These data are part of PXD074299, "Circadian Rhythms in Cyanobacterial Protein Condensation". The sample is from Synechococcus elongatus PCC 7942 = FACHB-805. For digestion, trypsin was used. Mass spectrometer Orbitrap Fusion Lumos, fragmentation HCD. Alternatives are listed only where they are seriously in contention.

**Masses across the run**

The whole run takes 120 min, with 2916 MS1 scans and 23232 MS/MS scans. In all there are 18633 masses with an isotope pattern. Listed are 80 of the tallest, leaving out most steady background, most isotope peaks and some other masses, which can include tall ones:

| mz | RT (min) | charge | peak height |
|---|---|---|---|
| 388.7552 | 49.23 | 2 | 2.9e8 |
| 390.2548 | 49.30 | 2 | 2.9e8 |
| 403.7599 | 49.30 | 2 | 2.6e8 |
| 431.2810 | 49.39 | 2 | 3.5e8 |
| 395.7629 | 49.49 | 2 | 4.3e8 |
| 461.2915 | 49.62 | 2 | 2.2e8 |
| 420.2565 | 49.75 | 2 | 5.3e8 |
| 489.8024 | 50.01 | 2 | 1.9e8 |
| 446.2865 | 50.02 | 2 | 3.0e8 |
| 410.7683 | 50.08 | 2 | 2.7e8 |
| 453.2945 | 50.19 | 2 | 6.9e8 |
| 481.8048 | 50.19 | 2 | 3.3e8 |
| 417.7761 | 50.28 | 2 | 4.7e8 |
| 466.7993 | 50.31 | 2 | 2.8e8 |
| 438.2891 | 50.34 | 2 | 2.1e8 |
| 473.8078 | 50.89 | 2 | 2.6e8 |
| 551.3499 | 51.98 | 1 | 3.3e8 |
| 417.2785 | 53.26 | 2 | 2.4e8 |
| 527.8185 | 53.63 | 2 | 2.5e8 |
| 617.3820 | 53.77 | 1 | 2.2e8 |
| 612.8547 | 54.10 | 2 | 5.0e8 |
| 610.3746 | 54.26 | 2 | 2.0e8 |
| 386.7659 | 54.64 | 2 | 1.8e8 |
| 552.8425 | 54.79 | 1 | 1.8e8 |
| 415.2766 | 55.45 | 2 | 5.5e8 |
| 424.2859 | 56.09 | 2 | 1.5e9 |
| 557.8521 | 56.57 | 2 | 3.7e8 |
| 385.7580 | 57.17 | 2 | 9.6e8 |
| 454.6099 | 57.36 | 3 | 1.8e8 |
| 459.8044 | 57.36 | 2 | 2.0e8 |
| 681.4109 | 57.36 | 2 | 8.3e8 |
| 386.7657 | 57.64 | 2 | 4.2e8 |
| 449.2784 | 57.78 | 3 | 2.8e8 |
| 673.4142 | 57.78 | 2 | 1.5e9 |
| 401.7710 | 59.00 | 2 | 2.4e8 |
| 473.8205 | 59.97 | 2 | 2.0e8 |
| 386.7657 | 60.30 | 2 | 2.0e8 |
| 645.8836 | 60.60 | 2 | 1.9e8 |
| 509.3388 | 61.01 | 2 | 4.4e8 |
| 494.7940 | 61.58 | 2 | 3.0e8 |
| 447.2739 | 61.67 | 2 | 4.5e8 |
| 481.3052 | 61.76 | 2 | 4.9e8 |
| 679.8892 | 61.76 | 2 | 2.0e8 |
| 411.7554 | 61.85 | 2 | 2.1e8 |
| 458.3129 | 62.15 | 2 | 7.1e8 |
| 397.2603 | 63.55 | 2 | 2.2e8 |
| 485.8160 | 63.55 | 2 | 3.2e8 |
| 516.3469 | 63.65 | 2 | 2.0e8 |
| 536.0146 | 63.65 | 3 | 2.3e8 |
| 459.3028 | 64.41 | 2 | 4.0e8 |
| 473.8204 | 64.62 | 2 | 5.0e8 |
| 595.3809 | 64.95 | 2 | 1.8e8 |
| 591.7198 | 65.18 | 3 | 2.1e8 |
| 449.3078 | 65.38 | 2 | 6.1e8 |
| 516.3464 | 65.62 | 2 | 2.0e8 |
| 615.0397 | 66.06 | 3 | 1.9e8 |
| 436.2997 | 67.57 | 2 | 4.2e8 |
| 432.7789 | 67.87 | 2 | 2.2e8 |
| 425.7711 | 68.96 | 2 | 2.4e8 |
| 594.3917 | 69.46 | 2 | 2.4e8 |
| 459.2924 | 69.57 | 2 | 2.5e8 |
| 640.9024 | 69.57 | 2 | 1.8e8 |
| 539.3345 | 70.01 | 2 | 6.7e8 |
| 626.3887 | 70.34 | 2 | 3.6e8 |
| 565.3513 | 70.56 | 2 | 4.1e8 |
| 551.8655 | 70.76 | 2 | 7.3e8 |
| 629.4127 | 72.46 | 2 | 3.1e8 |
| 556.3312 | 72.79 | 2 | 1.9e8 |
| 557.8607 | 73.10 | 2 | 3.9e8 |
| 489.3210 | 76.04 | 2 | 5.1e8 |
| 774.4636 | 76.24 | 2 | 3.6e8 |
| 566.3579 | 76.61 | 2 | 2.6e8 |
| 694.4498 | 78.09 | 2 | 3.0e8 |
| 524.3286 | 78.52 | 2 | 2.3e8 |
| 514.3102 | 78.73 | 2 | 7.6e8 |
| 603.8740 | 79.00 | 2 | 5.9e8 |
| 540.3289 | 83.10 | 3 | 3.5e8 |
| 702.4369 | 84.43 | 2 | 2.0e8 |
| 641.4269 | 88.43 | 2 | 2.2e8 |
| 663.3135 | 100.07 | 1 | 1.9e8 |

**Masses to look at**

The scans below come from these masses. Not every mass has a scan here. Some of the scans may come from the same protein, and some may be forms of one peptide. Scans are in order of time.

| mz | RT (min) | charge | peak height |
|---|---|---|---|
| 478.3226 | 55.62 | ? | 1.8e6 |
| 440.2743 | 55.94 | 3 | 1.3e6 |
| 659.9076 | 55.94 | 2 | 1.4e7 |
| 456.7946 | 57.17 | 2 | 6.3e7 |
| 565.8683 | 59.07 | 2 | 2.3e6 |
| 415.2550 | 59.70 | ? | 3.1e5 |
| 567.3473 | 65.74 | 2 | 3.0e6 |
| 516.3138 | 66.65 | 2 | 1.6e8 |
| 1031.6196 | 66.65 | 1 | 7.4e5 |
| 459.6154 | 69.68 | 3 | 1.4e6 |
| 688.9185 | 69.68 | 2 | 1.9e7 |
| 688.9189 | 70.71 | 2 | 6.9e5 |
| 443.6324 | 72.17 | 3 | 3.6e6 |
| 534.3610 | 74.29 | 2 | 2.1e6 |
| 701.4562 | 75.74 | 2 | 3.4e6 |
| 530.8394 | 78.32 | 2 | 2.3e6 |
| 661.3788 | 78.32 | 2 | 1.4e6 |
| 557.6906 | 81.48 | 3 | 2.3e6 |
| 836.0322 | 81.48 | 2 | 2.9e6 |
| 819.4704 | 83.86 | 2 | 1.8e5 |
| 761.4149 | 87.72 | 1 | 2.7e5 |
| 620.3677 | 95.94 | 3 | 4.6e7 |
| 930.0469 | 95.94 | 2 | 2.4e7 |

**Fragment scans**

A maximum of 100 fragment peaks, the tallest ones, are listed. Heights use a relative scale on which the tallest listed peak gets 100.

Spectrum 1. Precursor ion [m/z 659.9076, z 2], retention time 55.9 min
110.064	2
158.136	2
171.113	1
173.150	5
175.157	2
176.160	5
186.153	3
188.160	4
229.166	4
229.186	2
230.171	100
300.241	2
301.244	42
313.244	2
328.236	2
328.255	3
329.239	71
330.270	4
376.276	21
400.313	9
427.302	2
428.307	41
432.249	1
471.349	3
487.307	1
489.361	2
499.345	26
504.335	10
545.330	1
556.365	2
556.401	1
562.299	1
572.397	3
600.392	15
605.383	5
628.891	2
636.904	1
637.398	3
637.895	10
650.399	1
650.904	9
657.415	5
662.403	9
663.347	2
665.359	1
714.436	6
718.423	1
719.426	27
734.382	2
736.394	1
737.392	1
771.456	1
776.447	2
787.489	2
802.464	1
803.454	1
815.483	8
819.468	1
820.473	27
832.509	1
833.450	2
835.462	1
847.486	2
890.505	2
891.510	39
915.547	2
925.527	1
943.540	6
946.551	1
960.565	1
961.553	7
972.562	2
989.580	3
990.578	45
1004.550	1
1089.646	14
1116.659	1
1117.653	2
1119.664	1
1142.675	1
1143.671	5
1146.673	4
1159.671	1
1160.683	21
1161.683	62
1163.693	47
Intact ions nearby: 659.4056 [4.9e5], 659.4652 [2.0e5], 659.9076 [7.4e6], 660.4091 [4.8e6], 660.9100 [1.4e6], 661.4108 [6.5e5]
Proposed peptides:
1. (tmt)-VVATGGTQK(tmt) - secure
Protein: Carbamoyl phosphate synthase large chain (carB, Q31QC6)
Explained peaks:
int. VA	171.113
intact tag	230.171
a1	301.244
b1	329.239
y1	376.276
a2	400.313
b2	428.307
a3	471.349
y2-NH3	487.307
b3	499.345
y2	504.335
a4	572.397
b4	600.392
y3	605.383
precursor-H2O^2	650.904
b5	657.415
y4	662.403
b6	714.436
y5	719.426
a7	787.489
y6-H2O	802.464
y6-NH3	803.454
b7	815.483
y6	820.473
y7	891.510
a8	915.547
b8-H2O	925.527
b8	943.540
y8-H2O	972.562
y8	990.578

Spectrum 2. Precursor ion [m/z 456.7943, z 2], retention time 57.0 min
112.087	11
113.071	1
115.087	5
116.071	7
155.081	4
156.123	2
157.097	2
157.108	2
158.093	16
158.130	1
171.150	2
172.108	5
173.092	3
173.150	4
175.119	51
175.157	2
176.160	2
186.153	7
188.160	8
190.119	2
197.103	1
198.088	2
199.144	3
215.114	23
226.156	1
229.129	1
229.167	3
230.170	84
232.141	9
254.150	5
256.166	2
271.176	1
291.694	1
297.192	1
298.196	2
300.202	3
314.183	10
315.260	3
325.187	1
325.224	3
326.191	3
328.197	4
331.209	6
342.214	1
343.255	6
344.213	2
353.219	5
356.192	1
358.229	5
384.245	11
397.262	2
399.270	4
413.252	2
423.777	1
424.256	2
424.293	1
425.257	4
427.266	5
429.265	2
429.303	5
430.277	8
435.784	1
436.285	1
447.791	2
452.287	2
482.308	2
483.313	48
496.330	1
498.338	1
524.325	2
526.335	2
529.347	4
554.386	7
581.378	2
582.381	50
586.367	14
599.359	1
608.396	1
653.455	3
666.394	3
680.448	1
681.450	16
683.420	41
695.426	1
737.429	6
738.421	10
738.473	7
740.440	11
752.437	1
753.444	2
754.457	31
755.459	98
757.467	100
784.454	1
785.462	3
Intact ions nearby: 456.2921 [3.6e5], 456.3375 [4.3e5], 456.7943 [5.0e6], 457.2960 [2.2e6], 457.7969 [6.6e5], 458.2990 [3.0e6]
Proposed peptides:
1. (tmt)-PGVVVGR - secure
Protein: Small ribosomal subunit protein uS3 (rpsC, Q31L13)
Explained peaks:
imm(R-NH3)	112.087
y1-H2O	157.108
y1-NH3	158.093
y1	175.119
y2-NH3	215.114
intact tag	230.170
y2	232.141
int. GVV	256.166
y3-NH3	314.183
y3	331.209
b2	384.245
y4-NH3	413.252
y4	430.277
precursor-H2O^2	447.791
b3	483.313
y5	529.347
a4	554.386
b4	582.381
y6	586.367
a5	653.455
b5	681.450
b6	738.473

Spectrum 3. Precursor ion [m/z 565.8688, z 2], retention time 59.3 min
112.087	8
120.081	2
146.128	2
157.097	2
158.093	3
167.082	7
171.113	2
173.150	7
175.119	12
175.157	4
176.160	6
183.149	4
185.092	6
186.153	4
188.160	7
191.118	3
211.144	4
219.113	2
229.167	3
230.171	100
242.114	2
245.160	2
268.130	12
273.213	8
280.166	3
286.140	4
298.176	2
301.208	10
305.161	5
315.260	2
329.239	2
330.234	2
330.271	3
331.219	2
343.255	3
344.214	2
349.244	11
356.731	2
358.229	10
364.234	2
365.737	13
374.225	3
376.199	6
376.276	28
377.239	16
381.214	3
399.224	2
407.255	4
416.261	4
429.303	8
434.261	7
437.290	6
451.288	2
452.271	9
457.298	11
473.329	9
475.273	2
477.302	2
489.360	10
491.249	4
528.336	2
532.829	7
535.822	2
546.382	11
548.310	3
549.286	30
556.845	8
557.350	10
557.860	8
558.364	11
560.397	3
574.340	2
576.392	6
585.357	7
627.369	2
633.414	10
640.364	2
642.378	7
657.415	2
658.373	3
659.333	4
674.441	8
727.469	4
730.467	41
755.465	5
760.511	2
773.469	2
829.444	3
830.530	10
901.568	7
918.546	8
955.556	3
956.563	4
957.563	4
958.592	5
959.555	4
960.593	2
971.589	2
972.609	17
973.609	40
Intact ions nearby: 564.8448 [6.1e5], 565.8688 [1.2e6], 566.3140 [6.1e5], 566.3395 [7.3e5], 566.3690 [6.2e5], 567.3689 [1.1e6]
Proposed peptides:
1. (tmt)-AGVQGIK(tmt) - secure
Protein: Small ribosomal subunit protein uS3 (rpsC, Q31L13)
Explained peaks:
intact tag	230.171
a1	273.213
b1	301.208
a2	330.234
b2	358.229
y1	376.276
y6-NH3^2	407.255
a3	429.303
b3	457.298
y2	489.360
y3	546.382
b4	585.357
b5	642.378
y4-NH3	657.415
y4	674.441
a6	727.469
b6	755.465
y6	830.530

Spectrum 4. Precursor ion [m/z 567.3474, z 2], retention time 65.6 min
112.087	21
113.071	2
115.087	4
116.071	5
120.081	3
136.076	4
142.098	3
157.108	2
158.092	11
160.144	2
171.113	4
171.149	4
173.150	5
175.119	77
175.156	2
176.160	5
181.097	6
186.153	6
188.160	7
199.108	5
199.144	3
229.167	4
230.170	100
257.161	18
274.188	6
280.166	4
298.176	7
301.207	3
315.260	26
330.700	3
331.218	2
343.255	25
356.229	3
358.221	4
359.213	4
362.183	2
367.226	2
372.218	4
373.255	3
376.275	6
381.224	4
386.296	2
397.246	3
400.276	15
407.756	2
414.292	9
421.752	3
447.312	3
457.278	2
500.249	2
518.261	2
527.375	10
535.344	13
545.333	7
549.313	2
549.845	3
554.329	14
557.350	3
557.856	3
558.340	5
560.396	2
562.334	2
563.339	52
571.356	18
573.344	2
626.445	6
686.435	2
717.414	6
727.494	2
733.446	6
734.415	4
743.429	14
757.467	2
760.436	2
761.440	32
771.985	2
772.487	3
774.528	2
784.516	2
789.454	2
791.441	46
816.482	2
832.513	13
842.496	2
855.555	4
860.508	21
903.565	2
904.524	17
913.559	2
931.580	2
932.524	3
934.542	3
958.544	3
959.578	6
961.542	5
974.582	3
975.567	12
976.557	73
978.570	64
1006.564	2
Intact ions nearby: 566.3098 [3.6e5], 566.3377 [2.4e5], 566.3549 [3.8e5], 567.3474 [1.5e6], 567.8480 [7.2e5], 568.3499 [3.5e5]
Proposed peptides:
1. (tmt)-IGYPTVVR - secure
Protein: Carbamoyl phosphate synthase large chain (carB, Q31QC6)
Explained peaks:
imm(R-NH3)	112.087
imm(Y)	136.076
y1-H2O	157.108
y1-NH3	158.092
int. PT-CO	171.113
int. VV-CO	171.149
y1	175.119
int. PT-H2O	181.097
int. PT	199.108
int. VV	199.144
intact tag	230.170
y2-NH3	257.161
y2	274.188
int. PTV-H2O	280.166
int. PTV	298.176
a1	315.260
b1	343.255
y3-NH3	356.229
y3	373.255
int. PTVV	397.246
b2	400.276
y4-NH3	457.278
a3	535.344
b3-H2O	545.333
y5-NH3	554.329
precursor-H2O^2	558.340
b3	563.339
y5	571.356
a5	733.446
y6	734.415
b5-H2O	743.429
b5	761.440
y7	791.441
a6	832.513
b6-H2O	842.496
b6	860.508
a7	931.580
b7	959.578

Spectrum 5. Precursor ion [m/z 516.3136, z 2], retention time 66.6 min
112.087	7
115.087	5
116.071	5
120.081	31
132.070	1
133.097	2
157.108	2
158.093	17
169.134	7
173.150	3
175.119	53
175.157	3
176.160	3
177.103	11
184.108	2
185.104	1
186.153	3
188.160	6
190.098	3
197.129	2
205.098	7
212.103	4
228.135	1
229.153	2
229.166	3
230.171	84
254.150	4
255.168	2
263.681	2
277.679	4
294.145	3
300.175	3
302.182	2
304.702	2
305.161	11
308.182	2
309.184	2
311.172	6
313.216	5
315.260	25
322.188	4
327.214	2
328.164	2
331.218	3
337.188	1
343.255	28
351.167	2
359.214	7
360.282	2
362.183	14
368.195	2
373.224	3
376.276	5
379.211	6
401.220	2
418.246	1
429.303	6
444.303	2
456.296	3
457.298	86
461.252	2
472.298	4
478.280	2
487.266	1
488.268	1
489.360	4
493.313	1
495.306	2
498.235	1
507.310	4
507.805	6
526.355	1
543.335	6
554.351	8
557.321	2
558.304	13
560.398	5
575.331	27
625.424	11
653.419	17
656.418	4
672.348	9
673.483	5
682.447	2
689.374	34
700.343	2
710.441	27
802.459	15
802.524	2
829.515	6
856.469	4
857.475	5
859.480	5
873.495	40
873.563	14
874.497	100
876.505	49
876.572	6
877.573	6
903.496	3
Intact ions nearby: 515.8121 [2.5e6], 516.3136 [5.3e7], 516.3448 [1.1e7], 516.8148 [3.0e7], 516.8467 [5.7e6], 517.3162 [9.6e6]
Proposed peptides:
1. (tmt)-INPVGFR - secure
Protein: Small ribosomal subunit protein uS3 (rpsC, Q31L13)
Explained peaks:
imm(R-NH3)	112.087
imm(F)	120.081
y1-H2O	157.108
y1-NH3	158.093
int. PV-CO	169.134
y1	175.119
int. GF-CO	177.103
int. NP-CO	184.108
int. PV	197.129
int. GF	205.098
int. NP	212.103
intact tag	230.171
int. PVG	254.150
y2-NH3	305.161
int. NPV	311.172
a1	315.260
y2	322.188
b1	343.255
y3-NH3	362.183
int. NPVG	368.195
y3	379.211
int. PVGF	401.220
a2	429.303
b2	457.298
y4-NH3	461.252
y4	478.280
precursor-H2O^2	507.310
precursor-NH3^2	507.805
a3	526.355
b3	554.351
y5-NH3	558.304
y5	575.331
a4	625.424
b4	653.419
y6-NH3	672.348
a5	682.447
y6	689.374
b5	710.441

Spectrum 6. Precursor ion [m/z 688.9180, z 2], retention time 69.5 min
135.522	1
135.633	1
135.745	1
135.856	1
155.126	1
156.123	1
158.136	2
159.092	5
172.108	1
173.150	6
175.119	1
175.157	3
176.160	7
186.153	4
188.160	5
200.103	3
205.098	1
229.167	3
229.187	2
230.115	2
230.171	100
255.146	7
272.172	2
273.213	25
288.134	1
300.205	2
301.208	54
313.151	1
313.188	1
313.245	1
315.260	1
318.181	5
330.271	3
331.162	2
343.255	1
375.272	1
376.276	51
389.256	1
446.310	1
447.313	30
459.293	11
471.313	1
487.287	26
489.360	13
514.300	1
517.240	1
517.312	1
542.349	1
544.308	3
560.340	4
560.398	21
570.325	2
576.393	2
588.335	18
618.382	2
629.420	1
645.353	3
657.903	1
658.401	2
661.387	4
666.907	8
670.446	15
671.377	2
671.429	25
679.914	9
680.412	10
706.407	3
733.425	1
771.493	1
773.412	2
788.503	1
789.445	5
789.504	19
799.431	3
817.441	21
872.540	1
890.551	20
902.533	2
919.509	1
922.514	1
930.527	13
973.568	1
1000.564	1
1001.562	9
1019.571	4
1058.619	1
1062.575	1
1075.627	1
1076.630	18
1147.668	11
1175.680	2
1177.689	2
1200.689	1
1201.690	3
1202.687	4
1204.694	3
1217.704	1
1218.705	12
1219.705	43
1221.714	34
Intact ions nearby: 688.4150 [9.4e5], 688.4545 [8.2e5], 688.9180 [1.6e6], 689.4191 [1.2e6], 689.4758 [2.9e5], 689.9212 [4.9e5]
Proposed peptides:
1. (tmt)-AWTTQLAK(tmt) - secure
Protein: Carbamoyl phosphate synthase large chain (carB, Q31QC6)
Explained peaks:
imm(W)	159.092
int. TQ	230.115
intact tag	230.171
a1	273.213
int. WT	288.134
b1	301.208
int. TTQ-H2O	313.151
int. QLA	313.188
int. TTQ	331.162
y1	376.276
y2	447.313
a2	459.293
b2	487.287
int. WTTQ	517.240
a3	560.340
y3	560.398
b3-H2O	570.325
b3	588.335
y4-H2O	670.446
b4-H2O	671.377
y4-NH3	671.429
precursor-H2O^2	679.914
precursor-NH3^2	680.412
y5-H2O	771.493
a5	789.445
y5	789.504
b5-H2O	799.431
b5	817.441
y6-H2O	872.540
y6	890.551
a6	902.533
b6	930.527
a7	973.568
b7	1001.562
y7-H2O	1058.619
y7	1076.630

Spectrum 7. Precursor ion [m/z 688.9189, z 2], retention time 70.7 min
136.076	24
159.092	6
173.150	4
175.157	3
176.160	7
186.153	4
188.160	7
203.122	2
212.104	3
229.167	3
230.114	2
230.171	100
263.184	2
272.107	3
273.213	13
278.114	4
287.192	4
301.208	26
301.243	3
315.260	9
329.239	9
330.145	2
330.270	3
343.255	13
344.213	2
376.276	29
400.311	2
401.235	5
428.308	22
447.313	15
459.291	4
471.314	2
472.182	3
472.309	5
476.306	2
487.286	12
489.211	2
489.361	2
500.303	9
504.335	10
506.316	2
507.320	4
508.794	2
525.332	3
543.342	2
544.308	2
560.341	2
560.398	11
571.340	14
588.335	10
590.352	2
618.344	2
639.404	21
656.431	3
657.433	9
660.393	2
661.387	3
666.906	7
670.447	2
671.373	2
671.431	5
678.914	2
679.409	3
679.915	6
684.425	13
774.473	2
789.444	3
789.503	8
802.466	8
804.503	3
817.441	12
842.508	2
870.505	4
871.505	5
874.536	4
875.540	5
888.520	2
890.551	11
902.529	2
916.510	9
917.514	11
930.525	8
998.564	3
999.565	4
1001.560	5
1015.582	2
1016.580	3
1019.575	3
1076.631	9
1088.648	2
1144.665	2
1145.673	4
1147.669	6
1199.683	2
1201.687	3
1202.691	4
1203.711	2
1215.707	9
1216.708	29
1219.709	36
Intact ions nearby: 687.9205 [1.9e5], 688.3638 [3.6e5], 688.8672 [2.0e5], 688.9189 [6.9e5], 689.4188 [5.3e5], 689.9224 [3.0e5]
The same precursor as scan 6. Shared peaks include scan 6's b6, b7, y1, y2, y3, y5, y6 and y7.
Proposed peptides:
1. (tmt)-AWTTQLAK(tmt) - secure
Protein: Carbamoyl phosphate synthase large chain (carB, Q31QC6)
Explained peaks:
imm(W)	159.092
intact tag	230.171
a1	273.213
b1	301.208
y1	376.276
y2	447.313
a2	459.291
b2	487.286
a3	560.341
y3	560.398
b3	588.335
y4-H2O	670.447
b4-H2O	671.373
y4-NH3	671.431
precursor-H2O^2	679.915
a5	789.444
y5	789.503
b5	817.441
y6	890.551
a6	902.529
b6	930.525
b7	1001.560
y7	1076.631
Likely co-fragmented peptide: (tmt)-GGGVALWQK(tmt), charge 2, m/z 687.42; its peaks: b2 344.213, b3 401.235, b4 500.303, y2 504.335, b5 571.340, b6 684.425, b7 870.505, y5 874.536, b8 998.564

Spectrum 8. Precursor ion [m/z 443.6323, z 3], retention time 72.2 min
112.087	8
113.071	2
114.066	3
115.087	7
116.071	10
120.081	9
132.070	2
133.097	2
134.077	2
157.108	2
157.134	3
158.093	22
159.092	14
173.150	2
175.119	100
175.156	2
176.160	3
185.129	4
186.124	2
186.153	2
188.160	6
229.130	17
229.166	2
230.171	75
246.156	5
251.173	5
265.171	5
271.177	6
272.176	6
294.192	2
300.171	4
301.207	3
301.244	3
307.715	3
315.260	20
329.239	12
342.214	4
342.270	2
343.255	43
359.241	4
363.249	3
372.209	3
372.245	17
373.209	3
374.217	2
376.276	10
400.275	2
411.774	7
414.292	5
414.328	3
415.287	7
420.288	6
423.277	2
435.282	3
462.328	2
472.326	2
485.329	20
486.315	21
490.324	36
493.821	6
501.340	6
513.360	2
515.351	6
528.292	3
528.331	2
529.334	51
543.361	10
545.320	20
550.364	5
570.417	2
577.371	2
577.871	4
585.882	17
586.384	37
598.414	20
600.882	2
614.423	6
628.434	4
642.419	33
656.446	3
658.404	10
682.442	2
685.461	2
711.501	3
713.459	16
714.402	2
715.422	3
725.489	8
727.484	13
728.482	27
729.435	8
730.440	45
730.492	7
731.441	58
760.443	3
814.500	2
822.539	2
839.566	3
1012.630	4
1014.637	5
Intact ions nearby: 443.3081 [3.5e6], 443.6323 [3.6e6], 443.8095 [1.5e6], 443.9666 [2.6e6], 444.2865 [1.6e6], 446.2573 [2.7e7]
Proposed peptides:
1. (tmt)-LFPPLRK(tmt) - probable
Protein: Uncharacterized protein (Synpcc7942_1364, Q31NH5)
Explained peaks:
imm(R-NH3)	112.087
imm(F)	120.081
intact tag	230.171
a1	315.260
b1	343.255
y4-NH3^2	363.249
y1	376.276
y5-NH3^2	411.774
y5^2	420.288
a2	462.328
b2	490.324
y6^2	493.821
y2-NH3	515.351
y3-NH3	628.434
y4-NH3	725.489
y5-NH3	822.539
y5	839.566

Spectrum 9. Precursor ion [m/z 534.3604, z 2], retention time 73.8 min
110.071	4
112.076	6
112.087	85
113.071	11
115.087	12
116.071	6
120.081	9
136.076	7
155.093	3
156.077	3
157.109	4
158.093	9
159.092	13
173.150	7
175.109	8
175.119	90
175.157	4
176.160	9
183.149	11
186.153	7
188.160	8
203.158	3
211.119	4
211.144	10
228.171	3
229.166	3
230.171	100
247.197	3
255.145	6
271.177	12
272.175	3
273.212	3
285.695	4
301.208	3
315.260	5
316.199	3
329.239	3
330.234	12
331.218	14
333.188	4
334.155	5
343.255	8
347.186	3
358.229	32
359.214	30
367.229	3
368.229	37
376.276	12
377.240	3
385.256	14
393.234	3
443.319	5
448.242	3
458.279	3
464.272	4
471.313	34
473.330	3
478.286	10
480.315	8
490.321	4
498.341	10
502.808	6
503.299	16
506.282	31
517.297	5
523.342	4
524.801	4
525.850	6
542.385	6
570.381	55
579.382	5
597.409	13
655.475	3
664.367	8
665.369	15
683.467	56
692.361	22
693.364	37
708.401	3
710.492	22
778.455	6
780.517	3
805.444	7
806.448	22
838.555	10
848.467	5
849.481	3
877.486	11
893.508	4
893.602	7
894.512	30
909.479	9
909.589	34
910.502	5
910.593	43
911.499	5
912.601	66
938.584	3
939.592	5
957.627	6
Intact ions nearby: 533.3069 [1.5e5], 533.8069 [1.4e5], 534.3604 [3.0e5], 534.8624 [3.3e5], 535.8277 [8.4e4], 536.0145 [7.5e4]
Proposed peptides:
1. (tmt)-QLVLPLR - secure
Protein: histidine kinase (Synpcc7942_B2646, P72560)
Explained peaks:
imm(R-NH3)	112.087
y1-H2O	157.109
y1-NH3	158.093
y1	175.119
intact tag	230.171
y2-NH3	271.177
y2-NH3 M+1	272.175
a1	330.234
b1	358.229
y3-NH3	368.229
y3	385.256
a2	443.319
b2	471.313
y4	498.341
precursor-NH3^2	525.850
a3	542.385
b3	570.381
y5	597.409
a4	655.475
b4	683.467
y6	710.492
b5	780.517
b6	893.602

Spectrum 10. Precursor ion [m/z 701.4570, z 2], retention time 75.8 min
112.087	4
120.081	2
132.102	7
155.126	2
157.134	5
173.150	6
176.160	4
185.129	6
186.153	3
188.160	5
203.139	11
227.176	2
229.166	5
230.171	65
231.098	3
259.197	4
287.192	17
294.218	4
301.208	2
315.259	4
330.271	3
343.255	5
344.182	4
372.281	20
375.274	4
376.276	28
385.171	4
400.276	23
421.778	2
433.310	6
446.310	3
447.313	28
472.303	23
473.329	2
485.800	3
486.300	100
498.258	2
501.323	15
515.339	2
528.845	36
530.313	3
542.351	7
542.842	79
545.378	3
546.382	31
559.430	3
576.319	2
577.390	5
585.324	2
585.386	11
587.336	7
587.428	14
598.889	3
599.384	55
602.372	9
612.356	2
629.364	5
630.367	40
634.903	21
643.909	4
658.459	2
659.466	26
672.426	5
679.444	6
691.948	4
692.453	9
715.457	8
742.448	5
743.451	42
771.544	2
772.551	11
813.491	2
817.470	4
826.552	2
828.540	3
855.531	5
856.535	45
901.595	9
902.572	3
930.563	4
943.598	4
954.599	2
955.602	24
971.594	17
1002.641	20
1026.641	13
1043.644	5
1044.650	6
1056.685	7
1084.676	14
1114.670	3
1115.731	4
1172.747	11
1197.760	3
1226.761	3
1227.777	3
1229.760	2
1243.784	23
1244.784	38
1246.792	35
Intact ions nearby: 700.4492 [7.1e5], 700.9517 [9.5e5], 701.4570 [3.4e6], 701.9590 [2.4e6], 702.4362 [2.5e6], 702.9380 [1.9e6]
Proposed peptides:
1. (tmt)-GITEIIVAK(tmt) - secure
Protein: Replicative DNA helicase (Synpcc7942_1325, Q31NL4)
Explained peaks:
intact tag	230.171
a1	259.197
b1	287.192
int. ITE	344.182
a2	372.281
y1	376.276
b2	400.276
y2	447.313
a3	473.329
b3	501.323
y3	546.382
a4	602.372
b4-H2O	612.356
b4	630.367
y4	659.466
precursor-H2O^2	692.453
a5	715.457
b5	743.451
y5	772.551
a6	828.540
b6	856.535
y6	901.595
b7	955.602
y7	1002.641
b8	1026.641
y8	1115.731

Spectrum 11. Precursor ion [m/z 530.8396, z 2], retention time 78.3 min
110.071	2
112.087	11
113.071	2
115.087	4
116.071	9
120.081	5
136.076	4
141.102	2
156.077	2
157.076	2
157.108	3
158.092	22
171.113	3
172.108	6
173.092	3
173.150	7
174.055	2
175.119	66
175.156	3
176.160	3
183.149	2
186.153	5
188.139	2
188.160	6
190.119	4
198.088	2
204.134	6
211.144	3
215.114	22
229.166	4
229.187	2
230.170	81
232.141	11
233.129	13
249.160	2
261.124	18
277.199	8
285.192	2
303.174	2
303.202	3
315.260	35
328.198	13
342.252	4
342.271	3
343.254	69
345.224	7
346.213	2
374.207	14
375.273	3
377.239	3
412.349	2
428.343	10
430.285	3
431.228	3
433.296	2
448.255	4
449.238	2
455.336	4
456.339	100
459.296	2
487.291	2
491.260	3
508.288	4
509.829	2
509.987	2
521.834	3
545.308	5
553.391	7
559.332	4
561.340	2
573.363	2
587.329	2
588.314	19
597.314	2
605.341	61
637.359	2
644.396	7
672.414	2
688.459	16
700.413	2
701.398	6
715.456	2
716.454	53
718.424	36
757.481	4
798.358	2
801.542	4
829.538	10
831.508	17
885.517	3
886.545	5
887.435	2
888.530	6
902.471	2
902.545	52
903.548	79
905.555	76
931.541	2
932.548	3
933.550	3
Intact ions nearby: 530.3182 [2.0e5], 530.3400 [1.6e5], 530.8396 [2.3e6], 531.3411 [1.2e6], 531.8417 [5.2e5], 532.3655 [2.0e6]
Proposed peptides:
1. (tmt)-LLPYLGR - secure
Protein: ATPase (Synpcc7942_0782, Q31Q55)
Explained peaks:
imm(R-NH3)	112.087
imm(Y)	136.076
y1-H2O	157.108
y1-NH3	158.092
int. LG	171.113
y1	175.119
int. LP-CO	183.149
int. LP	211.144
y2-NH3	215.114
intact tag	230.170
y2	232.141
int. PY-CO	233.129
int. PY	261.124
y5^2	303.174
a1	315.260
y3-NH3	328.198
b1	343.254
y3	345.224
int. LPY	374.207
a2	428.343
int. PYLG	431.228
b2	456.339
int. LPYL	487.291
y4-NH3	491.260
y4	508.288
precursor-H2O^2	521.834
b3	553.391
y5-NH3	588.314
y5	605.341
a4	688.459
y6-NH3	701.398
b4	716.454
y6	718.424
a5	801.542
b5	829.538

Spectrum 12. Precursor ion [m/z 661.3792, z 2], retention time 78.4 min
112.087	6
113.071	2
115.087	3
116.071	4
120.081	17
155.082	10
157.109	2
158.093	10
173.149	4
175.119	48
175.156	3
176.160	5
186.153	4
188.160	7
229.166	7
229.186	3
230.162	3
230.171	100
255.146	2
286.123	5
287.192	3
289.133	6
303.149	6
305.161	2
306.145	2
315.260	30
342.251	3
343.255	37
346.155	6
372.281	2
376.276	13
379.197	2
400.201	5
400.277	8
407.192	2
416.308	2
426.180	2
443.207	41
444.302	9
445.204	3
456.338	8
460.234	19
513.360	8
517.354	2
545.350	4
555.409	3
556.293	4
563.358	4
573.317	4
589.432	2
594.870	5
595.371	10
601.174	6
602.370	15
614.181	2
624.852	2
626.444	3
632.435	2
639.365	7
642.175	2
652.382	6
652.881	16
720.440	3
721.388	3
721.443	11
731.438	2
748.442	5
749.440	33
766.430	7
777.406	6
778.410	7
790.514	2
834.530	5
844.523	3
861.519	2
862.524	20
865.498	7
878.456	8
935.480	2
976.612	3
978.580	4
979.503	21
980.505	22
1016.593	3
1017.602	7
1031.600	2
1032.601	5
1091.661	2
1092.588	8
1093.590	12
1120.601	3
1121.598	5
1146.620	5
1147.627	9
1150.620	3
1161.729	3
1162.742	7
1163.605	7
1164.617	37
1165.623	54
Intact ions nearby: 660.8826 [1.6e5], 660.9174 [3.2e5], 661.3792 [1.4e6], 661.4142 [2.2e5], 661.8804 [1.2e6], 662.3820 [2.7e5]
Proposed peptides:
1. (tmt)-LTTGFLPGMR - secure
Protein: Geranylgeranyl reductase (Synpcc7942_0508, Q31QX9)
Explained peaks:
imm(R-NH3)	112.087
imm(F)	120.081
int. PG	155.082
y1-H2O	157.109
y1-NH3	158.093
y1	175.119
intact tag	230.171
int. PGM	286.123
y2-NH3	289.133
int. TGF	306.145
a1	315.260
b1	343.255
y3-NH3	346.155
int. TTGF	407.192
a2	416.308
y4-NH3	443.207
b2	444.302
y4	460.234
a3	517.354
b3	545.350
y5-NH3	556.293
y5	573.317
b4	602.370
a5	721.443
b5	749.440
y7	777.406
a6	834.530
b6	862.524
y8	878.456
y9	979.503
y9 M+1	980.505
b8	1016.593
Likely co-fragmented peptide: (tmt)-LIVGGFEK(tmt), charge 2, m/z 660.92; its peaks: y1 376.276, b2 456.338, b3 555.409, y3 652.382, y5 766.430, y6 865.498, y7 978.580

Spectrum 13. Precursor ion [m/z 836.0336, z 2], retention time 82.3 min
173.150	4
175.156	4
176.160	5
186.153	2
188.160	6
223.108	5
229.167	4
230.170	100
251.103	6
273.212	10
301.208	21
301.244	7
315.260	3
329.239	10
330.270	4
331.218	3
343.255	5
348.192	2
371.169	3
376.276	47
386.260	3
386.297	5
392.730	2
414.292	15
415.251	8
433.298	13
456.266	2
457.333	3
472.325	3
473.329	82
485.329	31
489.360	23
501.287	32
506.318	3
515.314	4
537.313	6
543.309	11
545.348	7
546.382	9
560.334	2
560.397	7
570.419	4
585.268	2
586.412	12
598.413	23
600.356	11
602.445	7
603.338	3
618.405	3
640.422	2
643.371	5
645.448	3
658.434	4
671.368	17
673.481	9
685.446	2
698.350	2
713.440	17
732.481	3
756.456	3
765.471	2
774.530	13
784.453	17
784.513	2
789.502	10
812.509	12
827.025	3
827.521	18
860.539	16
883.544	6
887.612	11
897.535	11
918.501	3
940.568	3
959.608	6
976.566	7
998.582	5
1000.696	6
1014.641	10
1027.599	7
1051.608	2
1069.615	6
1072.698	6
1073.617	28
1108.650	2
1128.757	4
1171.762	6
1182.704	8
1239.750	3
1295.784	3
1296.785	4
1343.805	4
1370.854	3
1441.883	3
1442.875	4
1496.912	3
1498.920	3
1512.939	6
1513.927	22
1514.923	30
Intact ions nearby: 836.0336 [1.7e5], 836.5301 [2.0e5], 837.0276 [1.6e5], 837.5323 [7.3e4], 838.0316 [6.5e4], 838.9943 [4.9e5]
Proposed peptides:
1. (tmt)-ANQQIITAILK(tmt) - secure
Protein: Adenine DNA glycosylase (Synpcc7942_0673, Q31QG4)
Explained peaks:
intact tag	230.170
a1	273.212
b1	301.208
int. NQQ	371.169
y1	376.276
b2	415.251
y2	489.360
a3	515.314
b3	543.309
y3	602.445
a4	643.371
b4	671.368
y4	673.481
a5	756.456
y5	774.530
b5	784.453
precursor-H2O^2	827.025
precursor-NH3^2	827.521
y6	887.612
b6	897.535
b7	998.582
y7	1000.696
b8-H2O	1051.608
b8	1069.615
y8	1128.757
b9	1182.704
b10	1295.784
y10	1370.854
Likely co-fragmented peptide: (tmt)-VGDVLVAGSVLGK(tmt), charge 2, m/z 836.53; its peaks: b2 386.260, y2 433.298, b3 501.287, y3 546.382, b4 600.356, y4 645.448, b5 713.440, y5 732.481, y6 789.502, b6 812.509, y7 860.539, b7 883.544, b8 940.568, y8 959.608, b9 1027.599, y9 1072.698, y10 1171.762, b11 1239.750, b12 1296.785, y12 1343.805

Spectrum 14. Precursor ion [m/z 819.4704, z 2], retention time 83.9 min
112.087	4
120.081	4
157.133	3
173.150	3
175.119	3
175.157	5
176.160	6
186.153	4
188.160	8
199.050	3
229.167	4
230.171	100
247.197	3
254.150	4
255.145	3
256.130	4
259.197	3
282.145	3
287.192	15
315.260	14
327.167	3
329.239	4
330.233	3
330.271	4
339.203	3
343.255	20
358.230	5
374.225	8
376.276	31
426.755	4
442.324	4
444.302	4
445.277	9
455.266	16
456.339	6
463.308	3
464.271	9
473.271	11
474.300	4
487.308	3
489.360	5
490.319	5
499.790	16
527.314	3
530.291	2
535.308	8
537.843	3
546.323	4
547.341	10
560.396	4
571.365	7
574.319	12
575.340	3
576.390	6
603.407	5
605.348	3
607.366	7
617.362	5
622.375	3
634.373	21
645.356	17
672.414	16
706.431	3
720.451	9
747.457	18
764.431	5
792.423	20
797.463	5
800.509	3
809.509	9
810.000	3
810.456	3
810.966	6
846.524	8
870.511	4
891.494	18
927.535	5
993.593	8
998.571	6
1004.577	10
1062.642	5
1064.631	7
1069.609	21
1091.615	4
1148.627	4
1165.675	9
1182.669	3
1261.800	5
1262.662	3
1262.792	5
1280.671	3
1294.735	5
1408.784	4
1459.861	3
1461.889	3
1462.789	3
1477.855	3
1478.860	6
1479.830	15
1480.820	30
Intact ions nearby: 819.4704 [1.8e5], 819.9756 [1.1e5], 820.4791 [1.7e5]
Proposed peptides:
1. (tmt)-GWTAFVLSGNK(tmt) - secure
Protein: N6-adenine-specific DNA methylase-like (Synpcc7942_1263, Q31NS6)
Explained peaks:
imm(F)	120.081
intact tag	230.171
a1	259.197
b1	287.192
y1	376.276
a2	445.277
b2	473.271
y2	490.319
a3	546.323
y3	547.341
b3	574.319
a4	617.362
y4	634.373
b4	645.356
y5	747.457
a5	764.431
b5	792.423
precursor-NH3^2	810.966
y6	846.524
b6	891.494
y7	993.593
b7	1004.577
y8	1064.631
b8	1091.615
b9	1148.627
y9	1165.675
b10	1262.662

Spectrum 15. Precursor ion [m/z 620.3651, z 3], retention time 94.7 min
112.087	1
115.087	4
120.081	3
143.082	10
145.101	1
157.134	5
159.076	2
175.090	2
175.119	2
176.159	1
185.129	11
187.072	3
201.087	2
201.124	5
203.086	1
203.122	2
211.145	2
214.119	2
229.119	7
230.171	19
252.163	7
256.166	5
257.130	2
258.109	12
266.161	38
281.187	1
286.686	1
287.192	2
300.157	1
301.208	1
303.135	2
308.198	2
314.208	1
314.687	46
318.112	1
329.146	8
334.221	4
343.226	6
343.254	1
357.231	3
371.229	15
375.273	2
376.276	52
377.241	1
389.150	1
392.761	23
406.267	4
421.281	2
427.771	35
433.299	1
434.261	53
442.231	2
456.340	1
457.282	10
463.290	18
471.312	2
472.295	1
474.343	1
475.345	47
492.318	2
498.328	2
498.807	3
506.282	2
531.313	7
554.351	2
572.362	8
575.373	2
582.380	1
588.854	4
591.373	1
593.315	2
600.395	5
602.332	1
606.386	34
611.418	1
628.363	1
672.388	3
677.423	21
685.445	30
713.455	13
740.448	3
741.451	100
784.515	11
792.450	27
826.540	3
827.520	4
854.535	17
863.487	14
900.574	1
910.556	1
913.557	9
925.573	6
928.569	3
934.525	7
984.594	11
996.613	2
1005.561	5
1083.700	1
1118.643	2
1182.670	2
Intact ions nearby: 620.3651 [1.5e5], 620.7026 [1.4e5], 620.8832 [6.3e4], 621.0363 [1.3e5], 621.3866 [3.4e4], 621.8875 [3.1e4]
Proposed peptides:
1. (tmt)-GFPPILAAADAMVK(tmt) - uncertain
2. (tmt)-GFPPIIAAADAMVK(tmt) - uncertain
Protein: Carboxysome shell protein CcmK3 (ccmK3, Q31RK3) (or a close relative)
Explained peaks (first sequence):
int. AA-CO	115.087
imm(F)	120.081
int. AA	143.082
int. LA-CO	157.134
int. AD-CO	159.076
int. AM-CO	175.090
int. LA	185.129
int. AD	187.072
int. AM	203.086
int. PI	211.145
int. AAA	214.119
intact tag	230.171
int. LAA	256.166
int. AAD	258.109
b1	287.192
int. PPI	308.198
int. DAM	318.112
int. AAAD	329.146
y1	376.276
int. ADAM	389.150
a2	406.267
int. PPIL	421.281
b2	434.261
y2	475.345
int. PPILA	492.318
b3	531.313
y3	606.386
b4	628.363
y4	677.423
a5	713.455
b5	741.451
y5	792.450
a6	826.540
b6	854.535
y6	863.487
b7	925.573
y7	934.525
b8	996.613
y8	1005.561
y9	1118.643
b10	1182.670

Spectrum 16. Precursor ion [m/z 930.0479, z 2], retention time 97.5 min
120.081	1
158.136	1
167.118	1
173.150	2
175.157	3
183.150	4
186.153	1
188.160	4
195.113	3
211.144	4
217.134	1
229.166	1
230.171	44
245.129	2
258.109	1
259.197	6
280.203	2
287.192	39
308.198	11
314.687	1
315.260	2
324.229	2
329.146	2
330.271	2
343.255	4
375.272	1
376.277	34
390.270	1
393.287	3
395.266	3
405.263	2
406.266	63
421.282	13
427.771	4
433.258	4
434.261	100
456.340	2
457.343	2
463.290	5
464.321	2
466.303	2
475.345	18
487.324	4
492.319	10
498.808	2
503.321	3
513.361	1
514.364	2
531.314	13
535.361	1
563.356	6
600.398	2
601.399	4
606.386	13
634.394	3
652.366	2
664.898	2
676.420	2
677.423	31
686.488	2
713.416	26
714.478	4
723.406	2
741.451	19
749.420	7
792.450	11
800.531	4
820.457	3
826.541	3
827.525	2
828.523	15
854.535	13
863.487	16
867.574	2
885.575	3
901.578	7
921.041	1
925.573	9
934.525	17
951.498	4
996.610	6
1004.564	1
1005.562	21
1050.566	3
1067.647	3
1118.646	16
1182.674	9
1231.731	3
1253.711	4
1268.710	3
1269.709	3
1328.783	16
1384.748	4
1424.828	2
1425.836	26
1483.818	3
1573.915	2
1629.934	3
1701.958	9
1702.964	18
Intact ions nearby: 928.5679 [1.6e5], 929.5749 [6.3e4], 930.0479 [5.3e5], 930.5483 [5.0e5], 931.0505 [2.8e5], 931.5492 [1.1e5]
Proposed peptides:
1. (tmt)-GFPPILAAADAMVK(tmt) - uncertain
2. (tmt)-GFPPIIAAADAMVK(tmt) - uncertain
Protein: Carboxysome shell protein CcmK3 (ccmK3, Q31RK3) (or a close relative)
Explained peaks (first sequence):
imm(F)	120.081
int. PP-CO	167.118
int. PI-CO	183.150
int. PP	195.113
int. PI	211.144
int. FP-CO	217.134
intact tag	230.171
int. FP	245.129
int. AAD	258.109
a1	259.197
b1	287.192
int. PPI	308.198
int. PIL	324.229
int. AAAD	329.146
y1	376.277
int. PILA	395.266
a2	406.266
int. PPIL	421.282
b2	434.261
int. PILAA	466.303
y2	475.345
int. PPILA	492.319
a3	503.321
b3	531.314
int. PPILAA	563.356
y3	606.386
y11^2	664.898
y4	677.423
y12^2	713.416
b5	741.451
y5	792.450
a6	826.541
b6	854.535
y6	863.487
precursor-H2O^2	921.041
b7	925.573
y7	934.525
b8	996.610
y8	1005.562
b9	1067.647
y9	1118.646
b10	1182.674
y10	1231.731
b11	1253.711
y11	1328.783
b12	1384.748
y12	1425.836
b13	1483.818

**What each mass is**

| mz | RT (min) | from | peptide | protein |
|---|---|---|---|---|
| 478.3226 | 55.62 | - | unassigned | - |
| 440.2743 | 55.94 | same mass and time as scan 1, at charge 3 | (tmt)-VVATGGTQK(tmt) | carB |
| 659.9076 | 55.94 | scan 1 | (tmt)-VVATGGTQK(tmt) | carB |
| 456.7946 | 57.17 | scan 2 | (tmt)-PGVVVGR | rpsC |
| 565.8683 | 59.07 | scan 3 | (tmt)-AGVQGIK(tmt) | rpsC |
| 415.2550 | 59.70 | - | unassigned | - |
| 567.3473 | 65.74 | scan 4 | (tmt)-IGYPTVVR | carB |
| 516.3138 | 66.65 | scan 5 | (tmt)-INPVGFR | rpsC |
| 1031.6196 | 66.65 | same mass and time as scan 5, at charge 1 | (tmt)-INPVGFR | rpsC |
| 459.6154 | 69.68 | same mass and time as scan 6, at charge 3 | (tmt)-AWTTQLAK(tmt) | carB |
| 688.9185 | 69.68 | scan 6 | (tmt)-AWTTQLAK(tmt) | carB |
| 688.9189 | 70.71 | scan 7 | (tmt)-AWTTQLAK(tmt) | carB |
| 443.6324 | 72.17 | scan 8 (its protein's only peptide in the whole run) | (tmt)-LFPPLRK(tmt) | Uncharacterized protein (Q31NH5) (rests on one peptide) |
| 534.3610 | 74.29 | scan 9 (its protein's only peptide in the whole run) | (tmt)-QLVLPLR | histidine kinase (P72560) (rests on one peptide) |
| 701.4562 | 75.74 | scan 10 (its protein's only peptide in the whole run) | (tmt)-GITEIIVAK(tmt) | Replicative DNA helicase (Q31NL4) (rests on one peptide) |
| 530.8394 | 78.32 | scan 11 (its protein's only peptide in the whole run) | (tmt)-LLPYLGR | ATPase (Q31Q55) (rests on one peptide) |
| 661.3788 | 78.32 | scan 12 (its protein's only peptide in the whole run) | (tmt)-LTTGFLPGMR | Geranylgeranyl reductase (Q31QX9) (rests on one peptide) |
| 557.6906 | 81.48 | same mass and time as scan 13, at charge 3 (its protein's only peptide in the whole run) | (tmt)-ANQQIITAILK(tmt) | Adenine DNA glycosylase (Q31QG4) (rests on one peptide) |
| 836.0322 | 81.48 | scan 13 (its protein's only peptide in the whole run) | (tmt)-ANQQIITAILK(tmt) | Adenine DNA glycosylase (Q31QG4) (rests on one peptide) |
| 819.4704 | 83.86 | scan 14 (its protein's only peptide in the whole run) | (tmt)-GWTAFVLSGNK(tmt) | N6-adenine-specific DNA methylase-like (Q31NS6) (rests on one peptide) |
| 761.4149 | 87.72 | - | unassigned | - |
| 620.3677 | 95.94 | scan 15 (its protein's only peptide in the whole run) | (tmt)-GFPPILAAADAMVK(tmt) (I or L uncertain) | ccmK3 (or a close relative) (rests on one peptide) |
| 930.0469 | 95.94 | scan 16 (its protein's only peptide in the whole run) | (tmt)-GFPPILAAADAMVK(tmt) (I or L uncertain) | ccmK3 (or a close relative) (rests on one peptide) |

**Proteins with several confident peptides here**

- Scans 1, 4, 6 and 7: 3 peptides of Carbamoyl phosphate synthase large chain (carB, Q31QC6). These scans cover residues 730-737, 834-841 and 994-1002 of its 1097 residues.
- Scans 2, 3 and 5: 3 peptides of Small ribosomal subunit protein uS3 (rpsC, Q31L13). These scans cover residues 5-11, 73-79 and 147-153 of its 244 residues.